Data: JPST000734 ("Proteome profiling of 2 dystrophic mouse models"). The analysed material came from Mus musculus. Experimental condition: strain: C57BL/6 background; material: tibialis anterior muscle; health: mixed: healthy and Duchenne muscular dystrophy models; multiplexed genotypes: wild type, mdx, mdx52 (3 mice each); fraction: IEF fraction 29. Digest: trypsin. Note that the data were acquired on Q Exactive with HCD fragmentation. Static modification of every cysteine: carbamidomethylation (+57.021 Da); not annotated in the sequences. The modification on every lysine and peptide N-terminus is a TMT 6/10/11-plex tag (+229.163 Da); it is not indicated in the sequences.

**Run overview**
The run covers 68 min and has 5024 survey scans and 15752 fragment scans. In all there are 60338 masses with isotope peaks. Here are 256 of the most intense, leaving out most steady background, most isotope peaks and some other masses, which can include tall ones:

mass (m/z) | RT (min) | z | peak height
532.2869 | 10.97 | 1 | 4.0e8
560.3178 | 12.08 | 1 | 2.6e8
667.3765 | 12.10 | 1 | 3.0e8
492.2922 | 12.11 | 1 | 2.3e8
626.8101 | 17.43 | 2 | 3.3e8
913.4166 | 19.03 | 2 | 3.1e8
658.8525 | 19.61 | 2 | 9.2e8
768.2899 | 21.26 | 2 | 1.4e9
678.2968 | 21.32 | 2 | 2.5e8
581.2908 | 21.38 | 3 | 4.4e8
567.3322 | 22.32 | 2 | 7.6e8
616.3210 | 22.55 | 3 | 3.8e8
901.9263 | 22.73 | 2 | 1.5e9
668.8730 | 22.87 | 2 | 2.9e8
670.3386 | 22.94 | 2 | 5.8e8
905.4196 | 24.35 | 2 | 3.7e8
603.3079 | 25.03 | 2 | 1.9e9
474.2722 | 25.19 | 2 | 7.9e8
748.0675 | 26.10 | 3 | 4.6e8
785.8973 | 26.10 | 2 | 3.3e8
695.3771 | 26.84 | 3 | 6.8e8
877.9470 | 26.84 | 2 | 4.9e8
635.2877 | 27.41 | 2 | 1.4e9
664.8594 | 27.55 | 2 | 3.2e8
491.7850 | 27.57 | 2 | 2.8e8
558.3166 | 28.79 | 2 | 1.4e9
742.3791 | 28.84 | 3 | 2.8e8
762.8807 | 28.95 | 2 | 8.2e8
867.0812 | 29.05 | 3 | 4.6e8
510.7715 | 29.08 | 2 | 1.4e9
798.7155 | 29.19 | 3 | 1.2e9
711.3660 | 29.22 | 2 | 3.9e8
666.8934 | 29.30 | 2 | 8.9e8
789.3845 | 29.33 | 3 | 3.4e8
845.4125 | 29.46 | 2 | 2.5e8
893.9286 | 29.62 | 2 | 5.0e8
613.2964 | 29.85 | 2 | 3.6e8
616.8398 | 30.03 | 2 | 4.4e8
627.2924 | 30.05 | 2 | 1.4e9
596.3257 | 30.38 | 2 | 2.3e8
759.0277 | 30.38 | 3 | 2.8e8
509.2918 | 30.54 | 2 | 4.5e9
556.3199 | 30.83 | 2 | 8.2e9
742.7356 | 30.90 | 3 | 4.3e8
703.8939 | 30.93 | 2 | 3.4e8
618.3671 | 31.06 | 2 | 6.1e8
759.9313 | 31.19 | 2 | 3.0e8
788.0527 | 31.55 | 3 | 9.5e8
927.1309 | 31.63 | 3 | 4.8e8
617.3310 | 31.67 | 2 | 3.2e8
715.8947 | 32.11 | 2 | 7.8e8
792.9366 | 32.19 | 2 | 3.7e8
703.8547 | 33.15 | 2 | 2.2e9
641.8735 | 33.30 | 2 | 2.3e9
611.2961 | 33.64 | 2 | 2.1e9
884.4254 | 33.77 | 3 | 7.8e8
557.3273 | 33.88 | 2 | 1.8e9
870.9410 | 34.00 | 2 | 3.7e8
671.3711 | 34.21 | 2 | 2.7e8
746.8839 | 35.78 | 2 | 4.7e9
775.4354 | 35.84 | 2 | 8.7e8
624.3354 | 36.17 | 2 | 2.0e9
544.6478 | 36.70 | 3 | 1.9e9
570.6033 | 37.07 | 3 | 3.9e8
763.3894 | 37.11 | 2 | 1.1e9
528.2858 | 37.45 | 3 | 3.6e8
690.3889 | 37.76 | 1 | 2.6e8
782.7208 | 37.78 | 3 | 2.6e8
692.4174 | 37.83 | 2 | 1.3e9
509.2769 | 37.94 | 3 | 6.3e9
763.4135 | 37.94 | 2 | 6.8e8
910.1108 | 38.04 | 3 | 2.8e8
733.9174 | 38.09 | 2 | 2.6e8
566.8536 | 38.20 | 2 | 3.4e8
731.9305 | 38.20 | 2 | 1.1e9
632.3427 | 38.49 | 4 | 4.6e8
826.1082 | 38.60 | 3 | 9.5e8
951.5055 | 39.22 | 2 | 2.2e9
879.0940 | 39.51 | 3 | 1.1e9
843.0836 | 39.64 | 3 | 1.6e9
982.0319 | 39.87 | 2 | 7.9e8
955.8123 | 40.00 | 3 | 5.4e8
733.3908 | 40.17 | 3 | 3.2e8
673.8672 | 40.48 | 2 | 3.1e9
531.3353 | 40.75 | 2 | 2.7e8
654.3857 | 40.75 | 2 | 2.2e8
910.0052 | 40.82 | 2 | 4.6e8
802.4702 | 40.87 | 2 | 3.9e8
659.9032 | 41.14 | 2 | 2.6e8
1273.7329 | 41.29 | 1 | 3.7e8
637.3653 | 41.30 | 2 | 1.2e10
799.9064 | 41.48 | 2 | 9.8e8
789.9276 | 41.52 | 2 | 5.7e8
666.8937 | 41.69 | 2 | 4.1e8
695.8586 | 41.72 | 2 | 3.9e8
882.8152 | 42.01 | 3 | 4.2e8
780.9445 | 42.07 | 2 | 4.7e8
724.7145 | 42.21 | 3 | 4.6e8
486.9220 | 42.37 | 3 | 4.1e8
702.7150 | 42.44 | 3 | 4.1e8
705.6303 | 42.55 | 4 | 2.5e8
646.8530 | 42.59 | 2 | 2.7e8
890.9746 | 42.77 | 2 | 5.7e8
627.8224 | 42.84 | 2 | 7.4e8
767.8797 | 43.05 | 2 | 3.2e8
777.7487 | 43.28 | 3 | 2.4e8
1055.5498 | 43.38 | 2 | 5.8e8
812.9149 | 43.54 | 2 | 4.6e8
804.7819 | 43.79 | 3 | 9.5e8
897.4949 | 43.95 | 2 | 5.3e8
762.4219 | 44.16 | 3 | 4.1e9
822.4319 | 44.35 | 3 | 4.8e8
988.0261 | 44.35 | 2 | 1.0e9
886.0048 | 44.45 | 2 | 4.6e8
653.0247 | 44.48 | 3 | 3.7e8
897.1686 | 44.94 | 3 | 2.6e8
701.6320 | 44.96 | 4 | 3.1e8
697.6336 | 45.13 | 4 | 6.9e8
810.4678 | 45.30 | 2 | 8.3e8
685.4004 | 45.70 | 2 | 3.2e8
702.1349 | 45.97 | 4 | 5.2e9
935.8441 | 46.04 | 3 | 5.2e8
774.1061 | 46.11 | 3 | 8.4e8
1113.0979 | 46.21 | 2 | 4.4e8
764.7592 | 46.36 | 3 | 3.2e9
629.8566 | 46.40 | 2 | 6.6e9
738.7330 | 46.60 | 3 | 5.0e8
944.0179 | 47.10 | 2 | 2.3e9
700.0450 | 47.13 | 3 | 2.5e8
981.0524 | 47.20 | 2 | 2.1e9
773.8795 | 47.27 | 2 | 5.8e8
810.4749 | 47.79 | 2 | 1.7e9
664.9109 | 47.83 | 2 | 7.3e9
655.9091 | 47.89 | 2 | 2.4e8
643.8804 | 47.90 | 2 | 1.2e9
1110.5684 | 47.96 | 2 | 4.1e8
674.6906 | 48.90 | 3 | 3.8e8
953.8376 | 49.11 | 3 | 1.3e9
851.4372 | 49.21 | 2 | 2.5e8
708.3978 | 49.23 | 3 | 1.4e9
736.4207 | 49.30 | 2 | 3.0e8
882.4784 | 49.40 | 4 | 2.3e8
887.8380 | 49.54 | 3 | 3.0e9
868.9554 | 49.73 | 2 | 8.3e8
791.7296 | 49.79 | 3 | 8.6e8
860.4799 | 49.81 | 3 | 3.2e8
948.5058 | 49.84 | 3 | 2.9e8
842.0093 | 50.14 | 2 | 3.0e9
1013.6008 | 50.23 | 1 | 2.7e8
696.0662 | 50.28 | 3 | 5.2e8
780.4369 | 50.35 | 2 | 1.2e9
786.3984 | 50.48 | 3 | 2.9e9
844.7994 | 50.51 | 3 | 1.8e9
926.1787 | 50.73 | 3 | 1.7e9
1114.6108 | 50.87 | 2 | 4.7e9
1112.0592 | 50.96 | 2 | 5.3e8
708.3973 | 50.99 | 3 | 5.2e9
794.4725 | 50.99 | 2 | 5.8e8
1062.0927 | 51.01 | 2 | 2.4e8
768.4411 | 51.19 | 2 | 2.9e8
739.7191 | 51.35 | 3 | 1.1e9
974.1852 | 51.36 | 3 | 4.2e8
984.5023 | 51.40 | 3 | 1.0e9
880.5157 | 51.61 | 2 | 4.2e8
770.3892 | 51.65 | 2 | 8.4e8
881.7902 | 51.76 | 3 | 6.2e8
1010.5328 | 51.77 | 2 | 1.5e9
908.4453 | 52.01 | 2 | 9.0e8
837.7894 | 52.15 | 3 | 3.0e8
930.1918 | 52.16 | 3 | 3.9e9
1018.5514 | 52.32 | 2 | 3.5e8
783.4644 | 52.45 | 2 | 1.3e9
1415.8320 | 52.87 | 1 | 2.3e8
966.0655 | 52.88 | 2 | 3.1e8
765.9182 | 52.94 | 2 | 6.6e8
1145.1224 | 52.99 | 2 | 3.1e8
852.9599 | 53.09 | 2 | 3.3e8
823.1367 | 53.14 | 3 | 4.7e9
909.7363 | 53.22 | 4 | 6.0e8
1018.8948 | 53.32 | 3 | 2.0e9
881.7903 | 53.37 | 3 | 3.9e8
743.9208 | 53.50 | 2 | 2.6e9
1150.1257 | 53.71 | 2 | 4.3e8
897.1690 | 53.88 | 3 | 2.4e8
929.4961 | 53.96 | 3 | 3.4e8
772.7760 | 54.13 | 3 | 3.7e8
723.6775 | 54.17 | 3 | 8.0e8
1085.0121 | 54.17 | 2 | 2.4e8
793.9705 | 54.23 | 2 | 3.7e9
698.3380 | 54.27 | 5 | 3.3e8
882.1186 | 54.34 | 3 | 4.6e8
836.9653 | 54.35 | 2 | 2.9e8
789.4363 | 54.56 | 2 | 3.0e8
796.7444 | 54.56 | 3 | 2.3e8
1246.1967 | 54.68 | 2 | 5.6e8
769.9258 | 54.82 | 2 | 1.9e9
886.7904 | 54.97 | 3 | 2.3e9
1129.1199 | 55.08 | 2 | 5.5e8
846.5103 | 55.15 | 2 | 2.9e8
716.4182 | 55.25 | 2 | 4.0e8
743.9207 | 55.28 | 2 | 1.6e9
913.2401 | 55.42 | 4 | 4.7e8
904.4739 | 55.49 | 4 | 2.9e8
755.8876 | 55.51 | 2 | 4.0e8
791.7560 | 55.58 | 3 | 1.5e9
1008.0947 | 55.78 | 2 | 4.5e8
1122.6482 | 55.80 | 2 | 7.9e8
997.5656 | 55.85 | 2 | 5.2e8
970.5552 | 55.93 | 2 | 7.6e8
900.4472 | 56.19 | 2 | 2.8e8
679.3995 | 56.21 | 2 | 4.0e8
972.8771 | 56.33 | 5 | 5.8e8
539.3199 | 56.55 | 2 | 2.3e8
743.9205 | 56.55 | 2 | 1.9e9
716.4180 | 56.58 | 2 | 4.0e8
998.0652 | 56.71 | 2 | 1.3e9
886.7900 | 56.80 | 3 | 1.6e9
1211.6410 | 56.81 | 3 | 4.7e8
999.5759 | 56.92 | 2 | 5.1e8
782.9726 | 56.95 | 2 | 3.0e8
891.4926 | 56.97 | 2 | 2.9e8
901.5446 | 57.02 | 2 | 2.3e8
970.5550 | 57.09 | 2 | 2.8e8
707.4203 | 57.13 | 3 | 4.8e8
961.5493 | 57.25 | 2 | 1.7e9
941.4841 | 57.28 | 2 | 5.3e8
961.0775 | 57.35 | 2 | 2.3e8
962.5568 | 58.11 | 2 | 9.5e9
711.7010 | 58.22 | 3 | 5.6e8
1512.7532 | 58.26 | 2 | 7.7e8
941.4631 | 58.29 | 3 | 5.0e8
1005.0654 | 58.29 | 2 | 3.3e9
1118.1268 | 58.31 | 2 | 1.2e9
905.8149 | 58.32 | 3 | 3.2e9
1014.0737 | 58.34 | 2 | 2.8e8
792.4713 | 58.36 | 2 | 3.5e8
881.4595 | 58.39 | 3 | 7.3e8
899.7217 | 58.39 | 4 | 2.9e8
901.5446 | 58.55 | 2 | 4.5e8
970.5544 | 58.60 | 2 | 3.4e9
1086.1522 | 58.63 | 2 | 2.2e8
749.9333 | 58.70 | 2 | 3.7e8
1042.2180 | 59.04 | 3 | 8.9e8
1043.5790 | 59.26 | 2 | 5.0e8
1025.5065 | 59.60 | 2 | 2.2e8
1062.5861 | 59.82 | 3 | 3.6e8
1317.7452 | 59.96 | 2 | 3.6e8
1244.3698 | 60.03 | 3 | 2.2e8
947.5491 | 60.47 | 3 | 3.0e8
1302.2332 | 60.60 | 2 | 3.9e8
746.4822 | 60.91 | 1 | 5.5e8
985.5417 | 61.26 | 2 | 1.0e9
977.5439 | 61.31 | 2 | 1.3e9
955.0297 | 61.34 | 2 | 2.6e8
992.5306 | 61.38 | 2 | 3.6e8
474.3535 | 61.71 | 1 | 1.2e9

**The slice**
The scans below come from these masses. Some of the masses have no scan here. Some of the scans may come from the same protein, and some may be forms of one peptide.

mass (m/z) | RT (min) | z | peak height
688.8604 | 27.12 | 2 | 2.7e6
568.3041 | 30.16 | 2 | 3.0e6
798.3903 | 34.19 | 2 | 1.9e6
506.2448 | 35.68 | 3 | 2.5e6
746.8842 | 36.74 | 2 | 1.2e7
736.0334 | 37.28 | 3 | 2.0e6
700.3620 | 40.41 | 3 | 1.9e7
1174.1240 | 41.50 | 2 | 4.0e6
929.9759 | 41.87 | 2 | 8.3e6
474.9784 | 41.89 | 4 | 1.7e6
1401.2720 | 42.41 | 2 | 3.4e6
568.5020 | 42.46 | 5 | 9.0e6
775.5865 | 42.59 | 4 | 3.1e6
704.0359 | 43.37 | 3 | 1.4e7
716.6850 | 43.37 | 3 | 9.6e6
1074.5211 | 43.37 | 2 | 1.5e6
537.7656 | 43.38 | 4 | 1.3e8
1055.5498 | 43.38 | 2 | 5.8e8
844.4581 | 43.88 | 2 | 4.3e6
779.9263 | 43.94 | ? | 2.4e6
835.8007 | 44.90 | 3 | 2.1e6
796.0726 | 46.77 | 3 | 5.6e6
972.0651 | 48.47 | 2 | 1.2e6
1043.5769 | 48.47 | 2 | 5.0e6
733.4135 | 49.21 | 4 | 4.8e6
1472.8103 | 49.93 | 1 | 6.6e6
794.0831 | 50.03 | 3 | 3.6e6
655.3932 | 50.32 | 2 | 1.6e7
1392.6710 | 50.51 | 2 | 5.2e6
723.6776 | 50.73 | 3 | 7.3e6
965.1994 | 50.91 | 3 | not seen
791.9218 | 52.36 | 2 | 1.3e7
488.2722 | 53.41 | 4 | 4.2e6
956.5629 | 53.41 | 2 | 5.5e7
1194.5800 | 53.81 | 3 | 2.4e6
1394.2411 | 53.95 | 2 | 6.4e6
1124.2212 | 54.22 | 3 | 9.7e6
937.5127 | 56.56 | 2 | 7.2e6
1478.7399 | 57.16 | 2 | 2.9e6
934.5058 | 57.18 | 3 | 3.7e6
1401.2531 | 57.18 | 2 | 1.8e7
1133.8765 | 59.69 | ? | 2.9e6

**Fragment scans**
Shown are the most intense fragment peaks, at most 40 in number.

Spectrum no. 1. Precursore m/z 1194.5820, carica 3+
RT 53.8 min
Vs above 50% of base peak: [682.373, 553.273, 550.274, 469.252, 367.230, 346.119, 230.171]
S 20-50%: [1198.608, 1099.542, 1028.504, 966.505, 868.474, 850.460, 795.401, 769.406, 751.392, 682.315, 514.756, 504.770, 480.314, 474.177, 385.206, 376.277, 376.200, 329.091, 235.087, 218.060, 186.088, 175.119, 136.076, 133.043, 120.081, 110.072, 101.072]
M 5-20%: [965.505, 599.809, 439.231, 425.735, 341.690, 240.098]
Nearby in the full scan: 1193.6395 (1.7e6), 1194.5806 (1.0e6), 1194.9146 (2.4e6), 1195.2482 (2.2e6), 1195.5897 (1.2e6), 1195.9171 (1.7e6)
Assignments:
  101.072 Q immonium
  110.072 H immonium
  120.081 F immonium
  133.043 C(cam) immonium
  136.076 Y immonium
  175.119 y1
  186.088 internal-GQ
  218.060 internal-CG
  230.171 whole tag
  341.690 b4^2
  346.119 internal-CGQ
  367.230 b1
  376.200 b5-H2O^2
  385.206 b5^2
  425.735 b6-H2O^2
  439.231 y3
  474.177 internal-CGQQ
  480.314 b2
  514.756 b7^2
  550.274 b8^2
  553.273 y4
  599.809 b9^2
  682.315 y5
  682.373 b4
  751.392 b5-H2O
  769.406 b5
  795.401 y6
  850.460 b6-H2O
  868.474 b6
  965.505 y8
  1028.504 b7
  1099.542 b8
  1198.608 b9
Peptide: HLSDSVCAVCGQQIFVDVNEEGIIENTYR
How sure: 0.99
Runners-up: none found

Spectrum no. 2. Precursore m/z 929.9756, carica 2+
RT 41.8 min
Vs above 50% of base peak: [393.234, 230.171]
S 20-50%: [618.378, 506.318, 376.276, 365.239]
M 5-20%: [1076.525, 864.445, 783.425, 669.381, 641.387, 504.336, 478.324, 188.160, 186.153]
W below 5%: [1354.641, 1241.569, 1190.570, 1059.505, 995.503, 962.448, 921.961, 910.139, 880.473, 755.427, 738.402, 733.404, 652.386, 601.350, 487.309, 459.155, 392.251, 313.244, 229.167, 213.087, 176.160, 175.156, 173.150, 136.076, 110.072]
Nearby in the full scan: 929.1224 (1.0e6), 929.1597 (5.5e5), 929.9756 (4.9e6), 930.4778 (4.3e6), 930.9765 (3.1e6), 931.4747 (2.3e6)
Assignments:
  136.076 Y immonium
  213.087 internal-PD
  230.171 whole tag
  365.239 a1
  376.276 y1
  393.234 b1
  459.155 internal-PDMD
  478.324 a2
  487.309 y2-NH3
  504.336 y2
  506.318 b2
  601.350 y3-NH3
  618.378 y3
  641.387 a3
  669.381 b3
  733.404 y4
  755.427 a4
  783.425 b4
  864.445 y5
  880.473 b5
  962.448 y6-NH3
  995.503 b6
  1059.505 y7-NH3
  1076.525 y7
  1190.570 y8
  1241.569 b8
Peptide: YLYNPDMDNQK
How sure: 0.99
Runners-up: none found

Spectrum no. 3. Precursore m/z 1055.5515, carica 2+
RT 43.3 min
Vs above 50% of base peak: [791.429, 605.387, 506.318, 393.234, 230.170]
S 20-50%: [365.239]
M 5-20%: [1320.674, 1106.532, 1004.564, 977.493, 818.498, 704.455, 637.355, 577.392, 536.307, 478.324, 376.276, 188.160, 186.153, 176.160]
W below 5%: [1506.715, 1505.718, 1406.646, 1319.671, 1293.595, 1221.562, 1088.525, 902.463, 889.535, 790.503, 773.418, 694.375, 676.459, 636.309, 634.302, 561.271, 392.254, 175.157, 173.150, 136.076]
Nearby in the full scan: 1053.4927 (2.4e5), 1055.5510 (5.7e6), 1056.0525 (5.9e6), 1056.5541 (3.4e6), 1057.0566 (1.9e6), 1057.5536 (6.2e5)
Assignments:
  136.076 Y immonium
  230.170 whole tag
  365.239 a1
  376.276 y1
  393.234 b1
  478.324 a2
  506.318 b2
  536.307 y2
  577.392 a3
  605.387 b3
  637.355 y3
  676.459 a4
  694.375 y4
  704.455 b4
  773.418 y5-H2O
  790.503 a5
  791.429 y5
  818.498 b5
  889.535 b6
  902.463 y6-H2O
  977.493 y7
  1004.564 b7
  1088.525 y8-H2O
  1106.532 y8
  1221.562 y9
  1319.671 b10
  1320.674 b10 isotope
  1406.646 y11
  1505.718 y12
  1506.715 y12 isotope
Peptide: YLVVNADEGEPGTCK
How sure: 0.99
Runners-up: none found

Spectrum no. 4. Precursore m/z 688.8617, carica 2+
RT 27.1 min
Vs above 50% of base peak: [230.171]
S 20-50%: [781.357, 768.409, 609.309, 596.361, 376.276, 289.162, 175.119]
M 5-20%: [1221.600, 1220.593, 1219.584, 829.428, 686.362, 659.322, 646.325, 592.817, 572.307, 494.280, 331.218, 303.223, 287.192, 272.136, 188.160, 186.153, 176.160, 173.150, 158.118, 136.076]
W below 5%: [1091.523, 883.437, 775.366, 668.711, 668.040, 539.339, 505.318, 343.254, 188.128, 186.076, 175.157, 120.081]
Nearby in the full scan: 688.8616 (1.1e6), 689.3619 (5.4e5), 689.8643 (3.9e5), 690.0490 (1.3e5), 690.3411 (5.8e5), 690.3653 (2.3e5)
Assignments:
  136.076 Y immonium
  230.171 whole tag
  303.223 a1
  331.218 b1
  376.276 y1
  494.280 b2
  539.339 y2
  596.361 y3
  609.309 b3
  768.409 y5
  781.357 b5
  883.437 y6
Peptide: TYDGDGYK
How sure: 0.99
Runners-up: none found

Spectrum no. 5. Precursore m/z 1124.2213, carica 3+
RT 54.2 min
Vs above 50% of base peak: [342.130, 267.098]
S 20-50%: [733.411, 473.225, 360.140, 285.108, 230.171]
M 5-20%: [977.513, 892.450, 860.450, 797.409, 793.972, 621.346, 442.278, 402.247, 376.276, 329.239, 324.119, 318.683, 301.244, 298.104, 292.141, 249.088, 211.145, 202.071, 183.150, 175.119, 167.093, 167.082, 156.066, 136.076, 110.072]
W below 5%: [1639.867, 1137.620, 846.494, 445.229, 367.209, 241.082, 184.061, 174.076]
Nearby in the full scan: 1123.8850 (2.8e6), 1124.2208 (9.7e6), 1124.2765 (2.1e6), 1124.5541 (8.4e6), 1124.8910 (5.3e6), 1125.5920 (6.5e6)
Assignments: no assignments
Peptide: not identified

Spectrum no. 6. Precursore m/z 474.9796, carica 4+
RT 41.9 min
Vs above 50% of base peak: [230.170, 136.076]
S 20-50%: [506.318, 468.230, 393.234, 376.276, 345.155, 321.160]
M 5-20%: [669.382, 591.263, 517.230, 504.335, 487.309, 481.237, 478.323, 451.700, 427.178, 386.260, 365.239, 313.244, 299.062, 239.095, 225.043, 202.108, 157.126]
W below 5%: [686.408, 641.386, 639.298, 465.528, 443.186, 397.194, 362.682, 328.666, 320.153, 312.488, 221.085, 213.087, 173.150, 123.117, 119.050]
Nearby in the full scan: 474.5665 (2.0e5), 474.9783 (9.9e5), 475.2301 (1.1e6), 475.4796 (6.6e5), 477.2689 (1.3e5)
Compared with scan 2, the neutral mass is about 37.95 Da heavier. The peaks in common include that scan's b1, b2, b3, y1 and y2.
Assignments:
  136.076 Y immonium
  213.087 internal-PD
  230.170 whole tag
  365.239 a1
  376.276 y1
  393.234 b1
  443.186 y5-NH3^2
  451.700 y5^2
  478.323 a2
  487.309 y2-NH3
  504.335 y2
  506.318 b2
  641.386 a3
  669.382 b3
Peptide: YLYNPDMDNQK with a potassium ion in place of a proton (+37.956 Da) (unlocalised)
How sure: 0.90
Runners-up: none found

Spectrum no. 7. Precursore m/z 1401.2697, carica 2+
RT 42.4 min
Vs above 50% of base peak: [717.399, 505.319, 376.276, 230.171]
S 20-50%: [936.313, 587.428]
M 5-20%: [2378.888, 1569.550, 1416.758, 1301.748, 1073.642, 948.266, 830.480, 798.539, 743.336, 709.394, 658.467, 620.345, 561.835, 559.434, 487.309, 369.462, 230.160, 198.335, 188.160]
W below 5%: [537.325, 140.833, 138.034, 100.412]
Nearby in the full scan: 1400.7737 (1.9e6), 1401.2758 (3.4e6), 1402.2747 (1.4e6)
Assignments:
  230.171 whole tag
  376.276 y1
  487.309 y2-H2O
  505.319 y2
  559.434 a1
  587.428 b1
  620.345 y3
  658.467 b2
  717.399 y4
  830.480 y5
  1073.642 b6
  1301.748 b8
Peptide: KAGTQELDDQIQANLPDEK with an M+1 precursor
How sure: 0.95
Runners-up: none found

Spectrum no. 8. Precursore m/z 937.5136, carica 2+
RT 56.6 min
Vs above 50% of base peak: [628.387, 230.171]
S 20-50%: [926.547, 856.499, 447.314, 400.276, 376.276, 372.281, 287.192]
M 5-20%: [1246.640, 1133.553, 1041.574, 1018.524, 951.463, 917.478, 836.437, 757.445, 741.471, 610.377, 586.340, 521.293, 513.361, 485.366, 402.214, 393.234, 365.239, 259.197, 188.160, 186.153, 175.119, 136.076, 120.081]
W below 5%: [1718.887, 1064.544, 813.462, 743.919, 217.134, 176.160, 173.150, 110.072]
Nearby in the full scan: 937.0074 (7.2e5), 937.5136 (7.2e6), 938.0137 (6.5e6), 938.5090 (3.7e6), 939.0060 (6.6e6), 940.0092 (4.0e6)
Assignments:
  120.081 F immonium
  136.076 Y immonium
  230.171 whole tag
  259.197 a1
  287.192 b1
  372.281 a2
  376.276 y1
  400.276 b2
  447.314 y2
  485.366 a3
  513.361 b3
  610.377 y3
  628.387 b4
  741.471 b5
  757.445 y4
  856.499 b6
  917.478 y5
  1018.524 y6
  1133.553 y7
  1246.640 y8
Peptide: GLLDIDTCFYAK
How sure: 0.99
Runners-up: none found

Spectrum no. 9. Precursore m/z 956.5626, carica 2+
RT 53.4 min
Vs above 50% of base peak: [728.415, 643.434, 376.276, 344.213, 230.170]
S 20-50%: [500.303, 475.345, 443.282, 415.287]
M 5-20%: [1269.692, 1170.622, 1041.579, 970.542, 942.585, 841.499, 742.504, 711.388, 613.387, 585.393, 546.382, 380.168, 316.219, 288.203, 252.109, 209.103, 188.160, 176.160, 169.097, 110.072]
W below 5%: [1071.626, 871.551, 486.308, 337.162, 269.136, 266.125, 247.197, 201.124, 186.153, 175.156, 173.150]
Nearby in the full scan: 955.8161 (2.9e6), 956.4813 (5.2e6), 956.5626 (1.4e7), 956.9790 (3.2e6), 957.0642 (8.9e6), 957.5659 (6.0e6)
Assignments:
  169.097 internal-PA
  230.170 whole tag
  316.219 a1
  344.213 b1
  376.276 y1
  415.287 a2
  443.282 b2
  475.345 y2
  500.303 b3
  546.382 y3
  585.393 a4
  613.387 b4
  643.434 y4
  711.388 b5-NH3
  728.415 b5
  742.504 y5
  841.499 b6
  871.551 y6
  942.585 y7
  970.542 b7
  1041.579 b8
  1071.626 y8
  1170.622 b9
  1269.692 b10
Peptide: NVGLDIEAEVPAVK
How sure: 0.99
Runners-up: none found

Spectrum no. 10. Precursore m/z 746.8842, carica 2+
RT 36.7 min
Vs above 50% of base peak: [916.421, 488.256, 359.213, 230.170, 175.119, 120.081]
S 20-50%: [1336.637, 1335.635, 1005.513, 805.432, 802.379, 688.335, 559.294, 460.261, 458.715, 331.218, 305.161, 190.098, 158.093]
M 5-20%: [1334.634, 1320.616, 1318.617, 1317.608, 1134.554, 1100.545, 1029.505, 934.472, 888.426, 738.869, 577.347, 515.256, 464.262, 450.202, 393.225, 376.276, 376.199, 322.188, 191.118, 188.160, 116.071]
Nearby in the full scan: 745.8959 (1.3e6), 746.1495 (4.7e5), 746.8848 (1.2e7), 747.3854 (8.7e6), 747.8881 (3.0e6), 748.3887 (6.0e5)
Assignments:
  120.081 F immonium
  158.093 y1-NH3
  175.119 y1
  230.170 whole tag
  305.161 y2-NH3
  322.188 y2
  331.218 a1
  359.213 b1
  376.199 y3-NH3
  393.225 y3
  460.261 a2
  464.262 y4
  488.256 b2
  559.294 b3
  577.347 y5
  688.335 b4
  802.379 b5
  805.432 y7
  888.426 a6
  916.421 b6
  934.472 y8
  1005.513 y9
  1029.505 b7
  1100.545 b8
  1134.554 y10
Peptide: EEAENNLAAFR
How sure: 0.99
Runners-up: none found

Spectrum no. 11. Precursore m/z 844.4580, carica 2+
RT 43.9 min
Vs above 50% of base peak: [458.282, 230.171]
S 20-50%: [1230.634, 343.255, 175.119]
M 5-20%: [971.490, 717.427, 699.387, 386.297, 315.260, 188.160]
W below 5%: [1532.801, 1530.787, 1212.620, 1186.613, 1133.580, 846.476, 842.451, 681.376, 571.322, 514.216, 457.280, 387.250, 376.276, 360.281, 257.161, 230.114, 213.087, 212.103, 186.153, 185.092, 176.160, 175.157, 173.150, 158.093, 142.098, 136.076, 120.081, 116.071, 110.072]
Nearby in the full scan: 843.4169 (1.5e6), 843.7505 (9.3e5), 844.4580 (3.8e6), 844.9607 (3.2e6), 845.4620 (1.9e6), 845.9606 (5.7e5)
Assignments:
  158.093 y1-NH3
  175.119 y1
  185.092 internal-DP-CO
  212.103 internal-TQ-H2O
  213.087 internal-DP
  230.114 internal-TQ
  230.171 whole tag
  257.161 y2-NH3
  315.260 a1
  343.255 b1
  458.282 b2
  514.216 internal-PGSE(me)E
  681.376 b5-H2O
  699.387 b5
  717.427 y6
  842.451 b6
  846.476 y7
  971.490 b7
  1133.580 y10
  1212.620 y11-H2O
  1230.634 y11
Peptide: LDPGSE(me)ETQTLVR
How sure: 0.90
Runners-up: none found

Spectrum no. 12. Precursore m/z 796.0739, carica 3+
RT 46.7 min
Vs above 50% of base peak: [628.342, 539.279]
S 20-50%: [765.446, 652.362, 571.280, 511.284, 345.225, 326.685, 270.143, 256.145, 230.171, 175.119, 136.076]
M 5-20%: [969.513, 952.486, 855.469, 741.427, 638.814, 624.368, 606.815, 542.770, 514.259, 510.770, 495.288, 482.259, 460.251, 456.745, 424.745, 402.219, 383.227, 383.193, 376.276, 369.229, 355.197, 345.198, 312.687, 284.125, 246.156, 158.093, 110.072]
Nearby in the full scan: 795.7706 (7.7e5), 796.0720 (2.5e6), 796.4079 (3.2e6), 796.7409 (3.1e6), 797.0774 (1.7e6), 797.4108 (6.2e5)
Assignments:
  110.072 H immonium
  136.076 Y immonium
  158.093 y1-NH3
  175.119 y1
  230.171 whole tag
  246.156 y2
  270.143 b3^2
  284.125 internal-PAD
  326.685 b4^2
  345.198 b1
  345.225 y3
  383.193 internal-PADV
  383.227 b5^2
  402.219 b2
  456.745 b6^2
  460.251 y4
  511.284 a3
  514.259 b7^2
  539.279 b3
  542.770 b8^2
  571.280 b9^2
  624.368 a4
  628.342 y6
  652.362 b4
  741.427 y7
  765.446 b5
  855.469 y8
  952.486 y9-NH3
  969.513 y9
Peptide: DGHLLM(ox)DGGYINNLPADVAR
How sure: 0.99
Runners-up: none found

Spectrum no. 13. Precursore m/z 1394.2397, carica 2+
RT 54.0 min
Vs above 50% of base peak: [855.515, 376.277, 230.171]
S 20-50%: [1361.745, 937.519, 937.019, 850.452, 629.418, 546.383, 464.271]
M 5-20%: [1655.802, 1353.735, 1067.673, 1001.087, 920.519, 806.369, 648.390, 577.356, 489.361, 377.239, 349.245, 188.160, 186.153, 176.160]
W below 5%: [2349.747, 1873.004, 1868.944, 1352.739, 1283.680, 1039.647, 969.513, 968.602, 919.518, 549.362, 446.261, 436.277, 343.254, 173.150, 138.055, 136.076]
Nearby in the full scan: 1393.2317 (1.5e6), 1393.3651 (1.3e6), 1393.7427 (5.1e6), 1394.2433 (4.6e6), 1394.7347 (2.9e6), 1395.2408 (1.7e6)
Assignments:
  136.076 Y immonium
  230.171 whole tag
  349.245 a1
  376.277 y1
  377.239 b1
  436.277 a2
  446.261 b2-H2O
  464.271 b2
  489.361 y2
  546.383 y3
  549.362 a3
  577.356 b3
  629.418 y4-CH4SO
  648.390 b4
  850.452 b6
  855.515 y6-CH4SO
  919.518 y6
  920.519 y6 isotope
  968.602 y7-CH4SO
  1067.673 y8-CH4SO
  1361.745 prec-CH4SO^2
  1655.802 b12
Peptide: FSIASDYRLEEDVLPEM(ox)GIK with an M+1 precursor
How sure: 0.90
Runners-up: FSIASDYRLEEDVLP(ox)EMGIK with an M+1 precursor, probability 0.10
The doubt is over which residue is modified.

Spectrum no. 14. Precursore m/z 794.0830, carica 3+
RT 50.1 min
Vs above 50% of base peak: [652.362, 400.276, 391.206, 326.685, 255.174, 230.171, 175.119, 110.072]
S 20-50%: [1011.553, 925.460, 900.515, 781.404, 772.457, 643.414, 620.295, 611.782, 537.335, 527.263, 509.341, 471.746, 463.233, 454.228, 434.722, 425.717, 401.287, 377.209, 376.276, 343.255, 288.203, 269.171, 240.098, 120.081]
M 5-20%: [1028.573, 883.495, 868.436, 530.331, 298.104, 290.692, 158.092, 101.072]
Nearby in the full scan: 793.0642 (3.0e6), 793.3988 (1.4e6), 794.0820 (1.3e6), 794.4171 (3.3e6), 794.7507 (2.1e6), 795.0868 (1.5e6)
Assignments:
  101.072 Q immonium
  110.072 H immonium
  158.092 y1-NH3
  175.119 y1
  230.171 whole tag
  269.171 b3^2
  288.203 y2
  326.685 b4^2
  343.255 b1
  391.206 b5^2
  400.276 b2
  401.287 y3
  425.717 b6-H2O^2
  434.722 b6^2
  454.228 b7-H2O^2
  463.233 b7^2
  509.341 a3
  527.263 b8^2
  530.331 y4
  537.335 b3
  611.782 b10-NH3^2
  620.295 b10^2
  643.414 y5
  652.362 b4
  772.457 y6
  781.404 b5
  868.436 b6
  883.495 y7-NH3
  900.515 y7
  925.460 b7
  1011.553 y8-NH3
  1028.573 y8
Peptide: LGHDESGQEGLQQELELLR
How sure: 0.99
Runners-up: none found

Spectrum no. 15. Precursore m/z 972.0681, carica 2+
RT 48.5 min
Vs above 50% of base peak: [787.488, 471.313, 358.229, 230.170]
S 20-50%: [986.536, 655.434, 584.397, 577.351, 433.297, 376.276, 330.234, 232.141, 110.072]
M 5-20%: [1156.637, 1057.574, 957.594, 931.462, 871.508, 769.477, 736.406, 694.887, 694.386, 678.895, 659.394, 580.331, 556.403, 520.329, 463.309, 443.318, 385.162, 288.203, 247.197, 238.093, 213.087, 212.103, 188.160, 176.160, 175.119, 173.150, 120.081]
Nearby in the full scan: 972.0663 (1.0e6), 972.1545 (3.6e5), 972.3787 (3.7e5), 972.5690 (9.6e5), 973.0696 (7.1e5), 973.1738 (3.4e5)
Assignments:
  230.170 whole tag
  330.234 a1
  358.229 b1
  376.276 y1
  433.297 y2
  443.318 a2
  471.313 b2
  520.329 y3
  556.403 a3
  577.351 y4
  584.397 b3
  655.434 b4
  769.477 y6-H2O
  787.488 y6
  871.508 b6
  957.594 y8
  986.536 b7
  1057.574 b8
  1156.637 b9
Peptide: QLIATDDAVPLGSGK
How sure: 0.99
Runners-up: none found

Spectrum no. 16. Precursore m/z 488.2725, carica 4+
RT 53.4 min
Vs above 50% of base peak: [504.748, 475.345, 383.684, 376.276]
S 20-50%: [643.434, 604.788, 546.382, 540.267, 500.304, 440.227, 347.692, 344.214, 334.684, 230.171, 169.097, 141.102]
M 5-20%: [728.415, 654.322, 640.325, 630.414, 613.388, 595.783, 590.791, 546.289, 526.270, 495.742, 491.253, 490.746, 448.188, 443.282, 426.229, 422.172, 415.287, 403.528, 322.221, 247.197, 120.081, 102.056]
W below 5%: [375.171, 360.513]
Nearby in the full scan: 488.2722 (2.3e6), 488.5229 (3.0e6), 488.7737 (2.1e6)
Relative to scan 9, this peptide measures about 37.95 Da heavier. Shared peaks include that scan's b1, b2, b3, b4, y1, y2, y3 and y4.
Assignments:
  102.056 E immonium
  230.171 whole tag
  322.221 y4^2
  344.214 b1
  376.276 y1
  415.287 a2
  443.282 b2
  475.345 y2
  500.304 b3
  546.382 y3
  613.388 b4
  643.434 y4
Peptide: NVGLDIEAEVPAVK + a calcium ion in place of two protons (+37.947 Da) (site open)
How sure: 0.90
Runners-up: none found

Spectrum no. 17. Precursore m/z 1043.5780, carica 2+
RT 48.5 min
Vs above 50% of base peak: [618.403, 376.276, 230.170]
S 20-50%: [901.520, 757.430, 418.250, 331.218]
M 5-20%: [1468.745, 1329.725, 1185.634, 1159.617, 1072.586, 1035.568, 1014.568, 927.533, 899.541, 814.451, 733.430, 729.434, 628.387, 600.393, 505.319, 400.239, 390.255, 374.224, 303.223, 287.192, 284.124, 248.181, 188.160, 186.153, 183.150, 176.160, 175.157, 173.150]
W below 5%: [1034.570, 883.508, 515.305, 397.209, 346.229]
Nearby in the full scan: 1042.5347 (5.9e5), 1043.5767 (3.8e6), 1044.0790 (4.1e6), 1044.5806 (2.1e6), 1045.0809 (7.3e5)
Assignments:
  230.170 whole tag
  284.124 internal-PAD
  303.223 a1
  331.218 b1
  376.276 y1
  390.255 a2
  397.209 internal-PIEG
  400.239 b2-H2O
  418.250 b2
  505.319 y2
  515.305 b3
  600.393 y3-H2O
  618.403 y3
  628.387 b4
  729.434 a5
  733.430 y4
  757.430 b5
  814.451 b6
  883.508 y6-H2O
  899.541 a7
  901.520 y6
  927.533 b7
  1014.568 b8
  1034.570 prec-H2O^2
  1072.586 y8
  1159.617 y9
  1185.634 b10
  1329.725 y11
  1468.745 b13
Peptide: TSPIEGLSGNPADLEK
How sure: 0.99
Runners-up: none found

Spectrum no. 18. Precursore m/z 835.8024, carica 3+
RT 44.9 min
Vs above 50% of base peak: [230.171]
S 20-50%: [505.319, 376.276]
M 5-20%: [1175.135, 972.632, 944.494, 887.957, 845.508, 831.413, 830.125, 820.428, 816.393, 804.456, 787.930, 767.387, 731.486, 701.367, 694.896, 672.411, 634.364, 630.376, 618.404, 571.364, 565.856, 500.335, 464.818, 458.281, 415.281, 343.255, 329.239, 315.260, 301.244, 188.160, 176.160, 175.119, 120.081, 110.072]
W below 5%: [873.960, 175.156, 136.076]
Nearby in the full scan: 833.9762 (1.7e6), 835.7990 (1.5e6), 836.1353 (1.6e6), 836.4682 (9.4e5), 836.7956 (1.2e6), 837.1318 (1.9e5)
Assignments:
  230.171 whole tag
  301.244 a1
  329.239 b1
  376.276 y1
  458.281 b2
  505.319 y2
  618.404 y3
  701.367 b4
  731.486 y4
  767.387 b9^2
  816.393 b5
  830.125 prec-NH3^3
  831.413 b10^2
  845.508 y10^2
  887.957 b11^2
  944.494 b12^2
  972.632 y6
Peptide: VENEDMNKDQILLEK
How sure: 0.99
Runners-up: none found

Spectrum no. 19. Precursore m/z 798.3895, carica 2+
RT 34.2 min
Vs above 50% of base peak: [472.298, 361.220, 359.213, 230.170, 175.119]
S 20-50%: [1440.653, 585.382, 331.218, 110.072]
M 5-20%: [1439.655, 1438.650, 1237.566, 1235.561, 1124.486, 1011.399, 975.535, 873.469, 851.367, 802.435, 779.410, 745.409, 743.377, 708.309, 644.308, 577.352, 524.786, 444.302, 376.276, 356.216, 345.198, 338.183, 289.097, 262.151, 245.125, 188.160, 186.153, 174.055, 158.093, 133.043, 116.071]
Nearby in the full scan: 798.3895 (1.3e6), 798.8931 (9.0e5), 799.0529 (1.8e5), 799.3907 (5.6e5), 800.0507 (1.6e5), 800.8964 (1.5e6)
Assignments:
  133.043 C(cam) immonium
  158.093 y1-NH3
  175.119 y1
  230.170 whole tag
  245.125 y2-NH3
  262.151 y2
  289.097 internal-CGA
  331.218 a1
  359.213 b1
  361.220 y3
  444.302 a2
  472.298 b2
  585.382 b3
  745.409 b4
  802.435 b5
  851.367 y8
  873.469 b6
  1011.399 y9
  1124.486 y10
  1235.561 b9
  1237.566 y11
Peptide: ELICGACSDVSR
How sure: 0.99
Runners-up: none found

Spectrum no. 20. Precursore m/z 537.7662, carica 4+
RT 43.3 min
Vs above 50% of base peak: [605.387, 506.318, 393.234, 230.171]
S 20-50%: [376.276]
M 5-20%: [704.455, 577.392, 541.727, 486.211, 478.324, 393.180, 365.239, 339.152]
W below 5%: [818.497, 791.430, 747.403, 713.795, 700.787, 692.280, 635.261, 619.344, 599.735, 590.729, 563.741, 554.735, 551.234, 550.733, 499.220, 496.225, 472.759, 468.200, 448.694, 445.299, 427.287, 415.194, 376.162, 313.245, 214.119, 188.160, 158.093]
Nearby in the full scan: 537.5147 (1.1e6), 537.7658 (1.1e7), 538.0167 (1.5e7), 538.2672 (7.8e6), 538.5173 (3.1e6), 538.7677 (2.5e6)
Against scan 3, the neutral mass is about 37.95 Da heavier. The peaks in common include that scan's b1, b2, b3, b4, b5, y1 and y5.
Assignments:
  214.119 internal-VN
  230.171 whole tag
  365.239 a1
  376.276 y1
  393.234 b1
  478.324 a2
  506.318 b2
  563.741 y8-H2O^2
  577.392 a3
  605.387 b3
  619.344 y3-H2O
  704.455 b4
  713.795 y11-H2O^2
  791.430 y5
  818.497 b5
Peptide: YLVVNADEGEPGTCK with a calcium ion in place of two protons (+37.947 Da) (unlocalised)
How sure: 0.90
Runners-up: none found

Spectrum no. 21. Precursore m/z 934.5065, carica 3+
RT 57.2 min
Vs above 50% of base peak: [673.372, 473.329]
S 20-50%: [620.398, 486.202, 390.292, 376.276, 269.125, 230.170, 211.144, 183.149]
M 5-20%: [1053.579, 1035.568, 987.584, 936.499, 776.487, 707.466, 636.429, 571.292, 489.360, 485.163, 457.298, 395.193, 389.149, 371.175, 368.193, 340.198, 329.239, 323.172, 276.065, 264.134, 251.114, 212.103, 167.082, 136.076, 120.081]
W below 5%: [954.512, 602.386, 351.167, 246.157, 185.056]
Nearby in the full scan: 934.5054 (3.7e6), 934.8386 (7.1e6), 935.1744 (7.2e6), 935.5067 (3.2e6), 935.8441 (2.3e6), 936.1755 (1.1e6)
Assignments:
  120.081 F immonium
  136.076 Y immonium
  183.149 internal-PI-CO
  211.144 internal-PI
  212.103 internal-PN
  230.170 whole tag
  269.125 internal-PNG
  276.065 internal-CD
  329.239 b1
  368.193 internal-PNGV
  371.175 internal-PIC
  376.276 y1
  389.149 internal-ICD
  457.298 b2
  473.329 y2
  486.202 internal-PICD
  602.386 y3-H2O
  620.398 y3
  673.372 b4
  776.487 y5
  936.499 b7-H2O
  954.512 b7
  987.584 y7
  1035.568 b8-H2O
  1053.579 b8
Peptide: VQTDPPSVPICDLYPNGVFPK
How sure: 0.99
Runners-up: none found

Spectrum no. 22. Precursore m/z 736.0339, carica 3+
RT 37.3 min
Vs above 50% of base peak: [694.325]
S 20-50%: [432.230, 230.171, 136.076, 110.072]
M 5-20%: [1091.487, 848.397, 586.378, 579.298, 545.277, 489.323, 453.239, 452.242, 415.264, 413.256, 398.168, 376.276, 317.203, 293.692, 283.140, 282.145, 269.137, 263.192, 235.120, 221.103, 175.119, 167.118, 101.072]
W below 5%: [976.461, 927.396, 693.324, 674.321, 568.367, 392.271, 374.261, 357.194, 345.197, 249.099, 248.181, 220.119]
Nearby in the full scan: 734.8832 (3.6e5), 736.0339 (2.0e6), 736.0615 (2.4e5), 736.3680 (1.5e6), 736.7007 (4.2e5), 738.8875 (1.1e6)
Assignments:
  101.072 Q immonium
  110.072 H immonium
  136.076 Y immonium
  230.171 whole tag
  235.120 internal-HP
  283.140 internal-PGQ
  293.692 y3^2
  317.203 b1
  376.276 y1
  398.168 internal-DPGQ
  432.230 b2
  489.323 y2
  568.367 y3-H2O
  579.298 b3
  586.378 y3
  694.325 b4
  848.397 b6
  976.461 b7
  1091.487 b8
Peptide: SDFDPGQDTYQHPP(ox)K
How sure: 0.85
Runners-up: another sequence or form, probability 0.15

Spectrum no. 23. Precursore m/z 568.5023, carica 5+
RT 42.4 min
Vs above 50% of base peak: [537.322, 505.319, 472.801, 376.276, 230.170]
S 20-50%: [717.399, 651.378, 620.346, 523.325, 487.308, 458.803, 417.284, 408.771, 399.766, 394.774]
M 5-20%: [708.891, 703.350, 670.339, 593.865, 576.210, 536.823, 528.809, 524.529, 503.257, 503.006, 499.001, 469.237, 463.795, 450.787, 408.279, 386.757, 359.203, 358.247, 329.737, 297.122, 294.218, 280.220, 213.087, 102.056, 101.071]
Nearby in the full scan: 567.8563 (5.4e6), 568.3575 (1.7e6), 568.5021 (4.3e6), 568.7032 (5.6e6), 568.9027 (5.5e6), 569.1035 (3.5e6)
Assignments: no assignments
Peptide: unassigned

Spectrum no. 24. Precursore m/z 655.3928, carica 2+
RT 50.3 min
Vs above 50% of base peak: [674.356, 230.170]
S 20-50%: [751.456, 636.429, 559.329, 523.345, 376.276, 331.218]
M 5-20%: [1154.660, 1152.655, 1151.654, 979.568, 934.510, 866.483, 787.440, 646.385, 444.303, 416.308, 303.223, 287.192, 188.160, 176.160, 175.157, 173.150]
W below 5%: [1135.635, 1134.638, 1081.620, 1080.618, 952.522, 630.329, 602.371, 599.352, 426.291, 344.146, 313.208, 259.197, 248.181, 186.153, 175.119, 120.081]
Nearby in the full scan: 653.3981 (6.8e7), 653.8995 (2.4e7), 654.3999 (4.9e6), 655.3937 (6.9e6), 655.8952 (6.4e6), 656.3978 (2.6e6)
Assignments:
  120.081 F immonium
  230.170 whole tag
  303.223 a1
  331.218 b1
  344.146 internal-IDD
  376.276 y1
  416.308 a2
  426.291 b2-H2O
  444.303 b2
  523.345 y2
  559.329 b3
  636.429 y3
  646.385 prec-H2O^2
  674.356 b4
  751.456 y4
  787.440 b5
  866.483 y5
  934.510 b6
  979.568 y6
Peptide: TIDDIFK
How sure: 0.99
Runners-up: none found

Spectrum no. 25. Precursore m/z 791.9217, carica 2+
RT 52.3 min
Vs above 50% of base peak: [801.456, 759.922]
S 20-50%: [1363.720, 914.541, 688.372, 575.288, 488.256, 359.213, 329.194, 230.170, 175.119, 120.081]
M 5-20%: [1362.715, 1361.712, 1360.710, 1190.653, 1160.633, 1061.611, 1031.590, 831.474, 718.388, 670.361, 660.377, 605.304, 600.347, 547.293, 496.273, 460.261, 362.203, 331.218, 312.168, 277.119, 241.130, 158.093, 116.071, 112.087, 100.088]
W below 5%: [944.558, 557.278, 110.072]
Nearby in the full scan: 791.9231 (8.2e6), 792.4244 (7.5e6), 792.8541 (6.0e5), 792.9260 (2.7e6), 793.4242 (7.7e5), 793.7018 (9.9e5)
Assignments:
  112.087 R-NH3 immonium
  120.081 F immonium
  158.093 y1-NH3
  175.119 y1
  230.170 whole tag
  277.119 internal-FE
  329.194 y3-CH4SO
  331.218 a1
  359.213 b1
  460.261 a2
  488.256 b2
  496.273 y8-NH3^2
  547.293 a3
  557.278 b3-H2O
  575.288 b3
  605.304 y5-CH4SO
  660.377 a4
  670.361 b4-H2O
  688.372 b4
  718.388 y6-CH4SO
  759.922 prec-CH4SO^2
  801.456 b5
  831.474 y7-CH4SO
  914.541 b6
  944.558 y8-CH4SO
  1031.590 y9-CH4SO
  1061.611 b7
  1160.633 y10-CH4SO
  1190.653 b8
Peptide: EESLLLFEAM(ox)R
How sure: 0.99
Runners-up: none found

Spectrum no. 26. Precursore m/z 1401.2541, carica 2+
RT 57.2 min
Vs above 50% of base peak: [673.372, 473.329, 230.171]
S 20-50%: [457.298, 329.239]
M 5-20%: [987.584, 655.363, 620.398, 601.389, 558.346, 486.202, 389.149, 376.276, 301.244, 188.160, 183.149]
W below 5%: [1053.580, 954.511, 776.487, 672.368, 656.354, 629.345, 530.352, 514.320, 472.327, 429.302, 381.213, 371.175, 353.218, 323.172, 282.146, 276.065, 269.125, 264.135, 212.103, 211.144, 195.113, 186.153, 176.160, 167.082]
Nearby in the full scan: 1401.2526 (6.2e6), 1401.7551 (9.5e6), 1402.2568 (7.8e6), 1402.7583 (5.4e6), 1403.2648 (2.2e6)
The same neutral mass as scan 21, in a different charge state and at about the same time. Recurring here: that scan's b4, b7, b8, y1, y2, y3, y5 and y7.
Assignments:
  183.149 internal-PI-CO
  195.113 internal-PP
  211.144 internal-PI
  212.103 internal-PN
  230.171 whole tag
  264.135 internal-PPS-H2O
  269.125 internal-PNG
  276.065 internal-CD
  282.146 internal-PPS
  301.244 a1
  329.239 b1
  371.175 internal-PIC
  376.276 y1
  381.213 internal-PPSV
  389.149 internal-ICD
  429.302 a2
  457.298 b2
  473.329 y2
  486.202 internal-PICD
  530.352 a3
  558.346 b3
  620.398 y3
  655.363 b4-H2O
  673.372 b4
  776.487 y5
  954.511 b7
  987.584 y7
  1053.580 b8
Peptide: VQTDPPSVPICDLYPNGVFPK
How sure: 0.99
Runners-up: none found

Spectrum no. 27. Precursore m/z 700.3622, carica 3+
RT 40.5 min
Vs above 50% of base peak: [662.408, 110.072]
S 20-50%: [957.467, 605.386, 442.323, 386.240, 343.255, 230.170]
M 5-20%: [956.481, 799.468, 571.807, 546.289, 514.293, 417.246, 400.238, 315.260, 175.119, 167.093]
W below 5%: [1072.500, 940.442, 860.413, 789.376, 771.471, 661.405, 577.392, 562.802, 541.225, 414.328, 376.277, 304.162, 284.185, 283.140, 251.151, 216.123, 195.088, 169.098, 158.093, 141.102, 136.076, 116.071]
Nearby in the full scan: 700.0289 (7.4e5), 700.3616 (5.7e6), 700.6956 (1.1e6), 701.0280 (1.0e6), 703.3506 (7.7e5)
Assignments:
  110.072 H immonium
  136.076 Y immonium
  141.102 internal-PA-CO
  158.093 y1-NH3
  167.093 internal-GH-CO
  169.098 internal-PA
  175.119 y1
  195.088 internal-GH
  230.170 whole tag
  251.151 internal-HL
  283.140 internal-PAN
  304.162 y2
  315.260 a1
  343.255 b1
  400.238 b5^2
  414.328 a2
  417.246 y3
  442.323 b2
  514.293 b7^2
  541.225 internal-PANQ(deam)E
  546.289 y4
  562.802 b8-H2O^2
  571.807 b8^2
  577.392 a3
  605.386 b3
  662.408 b4
  771.471 a5
  789.376 y6
  799.468 b5
  860.413 y7
  940.442 y8-NH3
  957.467 y8
  1072.500 y9
Peptide: IVYGHLDDPANQ(deam)EIER
How sure: 0.55
Runners-up: IVYGHLDDPAN(deam)QEIER, probability 0.45
The doubt is over which residue is modified.

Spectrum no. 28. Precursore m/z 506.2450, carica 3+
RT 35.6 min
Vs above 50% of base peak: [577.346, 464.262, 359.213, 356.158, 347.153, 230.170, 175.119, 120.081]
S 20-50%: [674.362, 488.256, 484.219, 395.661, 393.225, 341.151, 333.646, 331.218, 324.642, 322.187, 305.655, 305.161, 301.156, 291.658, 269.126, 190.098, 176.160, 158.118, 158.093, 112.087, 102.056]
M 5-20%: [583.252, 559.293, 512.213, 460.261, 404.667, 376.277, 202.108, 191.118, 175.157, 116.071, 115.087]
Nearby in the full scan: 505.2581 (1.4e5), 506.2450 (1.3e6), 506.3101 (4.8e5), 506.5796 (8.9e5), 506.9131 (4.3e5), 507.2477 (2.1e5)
Compared with scan 10, this peptide measures about 23.96 Da heavier. Shared peaks include scan 10's b1, y1, y2, y3, y4 and y5. Shifted by that mass: that scan's b2 to 512.213, b3 to 583.252.
Assignments:
  102.056 E immonium
  112.087 R-NH3 immonium
  120.081 F immonium
  158.093 y1-NH3
  175.119 y1
  230.170 whole tag
  305.161 y2-NH3
  322.187 y2
  331.218 a1
  359.213 b1
  393.225 y3
  464.262 y4
  484.219 a2
  512.213 b2
  577.346 y5
  583.252 b3
  674.362 y6-NH3
Peptide: EEAENNLAAFR, carrying an aluminium ion in place of three protons (+23.958 Da) at an undetermined site
How sure: 0.90
Runners-up: none found

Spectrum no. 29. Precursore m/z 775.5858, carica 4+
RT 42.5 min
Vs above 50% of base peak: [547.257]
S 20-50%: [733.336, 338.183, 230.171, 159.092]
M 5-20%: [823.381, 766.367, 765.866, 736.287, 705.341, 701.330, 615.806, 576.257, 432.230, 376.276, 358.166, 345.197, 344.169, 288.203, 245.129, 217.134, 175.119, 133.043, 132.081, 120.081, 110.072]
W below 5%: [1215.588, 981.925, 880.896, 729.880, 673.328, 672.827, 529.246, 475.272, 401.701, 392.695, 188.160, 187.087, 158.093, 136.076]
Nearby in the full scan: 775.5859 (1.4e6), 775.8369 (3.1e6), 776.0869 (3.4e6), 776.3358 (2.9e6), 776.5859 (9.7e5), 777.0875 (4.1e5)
Assignments:
  110.072 H immonium
  120.081 F immonium
  133.043 C(cam) immonium
  158.093 y1-NH3
  159.092 W immonium
  175.119 y1
  217.134 internal-PF-CO
  230.171 whole tag
  245.129 internal-PF
  345.197 b1
  432.230 b2
  529.246 b3-H2O
  547.257 b3
  576.257 y5
  615.806 y8^2
  672.827 y9^2
  673.328 y9^2 isotope
  705.341 a4
  733.336 b4
  736.287 y6
  765.866 y10^2
  766.367 y10^2 isotope
  823.381 y11^2
  880.896 y12^2
  981.925 y14^2
Peptide: DSDWPFCSDDDWNHKCPSGCR
How sure: 0.99
Runners-up: none found

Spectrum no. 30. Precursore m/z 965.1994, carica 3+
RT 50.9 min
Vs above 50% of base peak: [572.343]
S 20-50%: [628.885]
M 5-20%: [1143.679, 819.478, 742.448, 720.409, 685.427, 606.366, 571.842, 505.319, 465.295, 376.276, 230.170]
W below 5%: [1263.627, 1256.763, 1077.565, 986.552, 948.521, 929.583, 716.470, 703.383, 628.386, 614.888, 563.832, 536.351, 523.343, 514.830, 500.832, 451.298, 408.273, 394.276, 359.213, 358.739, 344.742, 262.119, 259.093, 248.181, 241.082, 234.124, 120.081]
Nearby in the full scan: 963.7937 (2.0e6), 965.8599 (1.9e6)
Assignments:
  120.081 F immonium
  230.170 whole tag
  234.124 internal-NF-CO
  241.082 internal-EE-H2O
  259.093 internal-EE
  262.119 internal-NF
  358.739 b2^2
  359.213 b1
  376.276 y1
  408.273 b3^2
  465.295 b4^2
  505.319 y2
  514.830 b5^2
  563.832 b6-NH3^2
  572.343 b6^2
  606.366 y3
  628.885 b7^2
  685.427 b8^2
  703.383 y4-NH3
  716.470 b2
  720.409 y4
  742.448 b9^2
  819.478 y5
  929.583 b4
  948.521 y6
  1077.565 y7
  1143.679 b6
  1256.763 b7
  1263.627 y9
Peptide: EKVNVDIINFGEEEVNTEK
How sure: 0.99
Runners-up: none found

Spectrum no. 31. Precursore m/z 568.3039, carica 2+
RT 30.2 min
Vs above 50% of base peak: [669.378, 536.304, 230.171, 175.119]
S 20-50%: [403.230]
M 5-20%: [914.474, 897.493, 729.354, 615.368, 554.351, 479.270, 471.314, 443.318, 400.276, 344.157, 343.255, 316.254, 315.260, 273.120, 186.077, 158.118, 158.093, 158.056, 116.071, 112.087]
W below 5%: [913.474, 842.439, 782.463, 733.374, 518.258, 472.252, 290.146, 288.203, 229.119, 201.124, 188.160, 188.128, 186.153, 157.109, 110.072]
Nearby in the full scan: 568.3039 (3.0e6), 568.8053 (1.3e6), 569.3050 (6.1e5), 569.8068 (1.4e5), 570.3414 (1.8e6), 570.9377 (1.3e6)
Assignments:
  112.087 R-NH3 immonium
  157.109 y1-H2O
  158.093 y1-NH3
  175.119 y1
  201.124 internal-DL-CO
  229.119 internal-DL
  230.171 whole tag
  273.120 y2-NH3
  290.146 y2
  315.260 a1
  343.255 b1
  400.276 b2
  403.230 y3
  443.318 a3
  471.314 b3
  518.258 y4
  536.304 prec-CH4SO^2
  554.351 b4-CH4SO
  669.378 b5-CH4SO
  729.354 y7-CH4SO
  733.374 b5
  782.463 b6-CH4SO
  897.493 b7-CH4SO
Peptide: LGAM(ox)DLDR
How sure: 0.99
Runners-up: none found

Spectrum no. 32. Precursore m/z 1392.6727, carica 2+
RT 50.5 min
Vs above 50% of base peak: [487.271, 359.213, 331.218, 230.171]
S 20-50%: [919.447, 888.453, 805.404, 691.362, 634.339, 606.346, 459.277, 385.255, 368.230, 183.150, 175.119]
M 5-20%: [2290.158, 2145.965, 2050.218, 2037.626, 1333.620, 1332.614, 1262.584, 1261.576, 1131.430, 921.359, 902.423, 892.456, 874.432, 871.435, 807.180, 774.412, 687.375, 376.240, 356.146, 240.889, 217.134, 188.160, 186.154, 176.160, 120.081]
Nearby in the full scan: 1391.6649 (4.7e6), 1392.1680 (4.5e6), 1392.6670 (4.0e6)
Assignments:
  120.081 F immonium
  175.119 y1
  230.171 whole tag
  331.218 a1
  359.213 b1
  368.230 y3-NH3
  385.255 y3
  459.277 a2
  487.271 b2
  606.346 a3
  634.339 b3
  687.375 y6
  691.362 b4
  774.412 y7
  805.404 b5
  871.435 y8-NH3
  888.453 y8
  902.423 b6-NH3
  919.447 b6
  1261.576 y12
  1262.584 y12 isotope
  1332.614 y13
  1333.620 y13 isotope
Peptide: EQFGNNPFSSLAGNSDNSSSQPLR with an M+2 precursor
How sure: 0.99
Runners-up: none found

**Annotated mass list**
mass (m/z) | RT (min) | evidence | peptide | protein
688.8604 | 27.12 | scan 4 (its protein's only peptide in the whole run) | TYDGDGYK | Nudt3 (rests on one peptide)
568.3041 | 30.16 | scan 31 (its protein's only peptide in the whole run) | LGAM(ox)DLDR | Wdr43 (rests on one peptide)
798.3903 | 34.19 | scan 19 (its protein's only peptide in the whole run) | ELICGACSDVSR | Mycbp2 (rests on one peptide)
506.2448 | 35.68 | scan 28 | EEAENNLAAFR with an aluminium ion in place of three protons (+23.958 Da); the site is not settled | Des
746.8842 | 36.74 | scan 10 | EEAENNLAAFR | Des
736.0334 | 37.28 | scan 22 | SDFDPGQDTYQHPP(ox)K | Aco2
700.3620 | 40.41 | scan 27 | IVYGHLDDPANQ(deam)EIER (site uncertain) | Aco2
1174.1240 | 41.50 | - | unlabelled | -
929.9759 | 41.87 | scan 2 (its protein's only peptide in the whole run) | YLYNPDMDNQK | Art3 (rests on one peptide)
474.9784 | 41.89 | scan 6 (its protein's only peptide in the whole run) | YLYNPDMDNQK with a potassium ion in place of a proton (+37.956 Da); the site is not settled | Art3 (rests on one peptide)
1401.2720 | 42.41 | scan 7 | KAGTQELDDQIQANLPDEK with an M+1 precursor | Capn1
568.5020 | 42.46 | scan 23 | unlabelled | -
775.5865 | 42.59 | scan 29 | DSDWPFCSDDDWNHKCPSGCR | Fga
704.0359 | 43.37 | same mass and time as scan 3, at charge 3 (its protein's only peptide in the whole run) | YLVVNADEGEPGTCK | Ndufv1 (rests on one peptide)
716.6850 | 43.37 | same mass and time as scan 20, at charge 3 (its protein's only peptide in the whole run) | YLVVNADEGEPGTCK with a calcium ion in place of two protons (+37.947 Da) (unlocalised) | Ndufv1 (rests on one peptide)
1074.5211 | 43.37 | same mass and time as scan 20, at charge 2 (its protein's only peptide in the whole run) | YLVVNADEGEPGTCK with a calcium ion in place of two protons (+37.947 Da); the site is not settled | Ndufv1 (rests on one peptide)
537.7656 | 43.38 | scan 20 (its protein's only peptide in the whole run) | YLVVNADEGEPGTCK, carrying a calcium ion in place of two protons (+37.947 Da) at an undetermined site | Ndufv1 (rests on one peptide)
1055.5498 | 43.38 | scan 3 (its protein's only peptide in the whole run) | YLVVNADEGEPGTCK | Ndufv1 (rests on one peptide)
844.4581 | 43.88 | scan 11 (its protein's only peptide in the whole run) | LDPGSE(me)ETQTLVR | Eef1g (rests on one peptide)
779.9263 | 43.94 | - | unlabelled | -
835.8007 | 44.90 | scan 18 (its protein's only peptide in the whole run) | VENEDMNKDQILLEK | Septin2 (rests on one peptide)
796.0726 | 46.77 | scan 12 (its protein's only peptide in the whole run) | DGHLLM(ox)DGGYINNLPADVAR | Pnpla7 (rests on one peptide)
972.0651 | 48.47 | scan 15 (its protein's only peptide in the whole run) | QLIATDDAVPLGSGK | Bltp2 (rests on one peptide)
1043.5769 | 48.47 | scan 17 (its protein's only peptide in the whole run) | TSPIEGLSGNPADLEK | Atp2b4 (rests on one peptide)
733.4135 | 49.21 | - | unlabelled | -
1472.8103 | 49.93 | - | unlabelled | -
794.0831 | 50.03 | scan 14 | LGHDESGQEGLQQELELLR | Golgb1
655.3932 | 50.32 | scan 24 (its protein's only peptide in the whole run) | TIDDIFK | Plcl1 (rests on one peptide)
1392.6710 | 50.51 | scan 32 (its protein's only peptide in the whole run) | EQFGNNPFSSLAGNSDNSSSQPLR with an M+2 precursor | Ubqln4 (rests on one peptide)
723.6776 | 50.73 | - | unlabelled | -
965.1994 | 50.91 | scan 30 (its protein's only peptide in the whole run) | EKVNVDIINFGEEEVNTEK | Psmd4 (rests on one peptide)
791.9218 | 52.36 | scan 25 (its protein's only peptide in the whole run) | EESLLLFEAM(ox)R | Qars1 (rests on one peptide)
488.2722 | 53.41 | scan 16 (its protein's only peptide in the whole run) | NVGLDIEAEVPAVK with a calcium ion in place of two protons (+37.947 Da) (unlocalised) | Cct8 (rests on one peptide)
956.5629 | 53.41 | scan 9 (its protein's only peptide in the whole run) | NVGLDIEAEVPAVK | Cct8 (rests on one peptide)
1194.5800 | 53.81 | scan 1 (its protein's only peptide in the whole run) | HLSDSVCAVCGQQIFVDVNEEGIIENTYR | Rnf121 (rests on one peptide)
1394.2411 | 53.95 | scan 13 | FSIASDYRLEEDVLPEM(ox)GIK with an M+1 precursor (site uncertain) | Serpina3k
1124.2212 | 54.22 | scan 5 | unlabelled | -
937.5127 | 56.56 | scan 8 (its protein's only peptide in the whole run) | GLLDIDTCFYAK | Alox15 (rests on one peptide)
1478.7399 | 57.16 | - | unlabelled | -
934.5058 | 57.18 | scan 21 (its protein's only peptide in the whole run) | VQTDPPSVPICDLYPNGVFPK | Metap2 (rests on one peptide)
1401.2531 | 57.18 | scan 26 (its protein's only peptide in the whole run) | VQTDPPSVPICDLYPNGVFPK | Metap2 (rests on one peptide)
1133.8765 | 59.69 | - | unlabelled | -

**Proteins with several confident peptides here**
- Scans 22 and 27: 2 peptides of Aconitate hydratase, mitochondrial (Aco2, Q99KI0). These scans cover residues 69-84 and 535-549 of its 780 residues.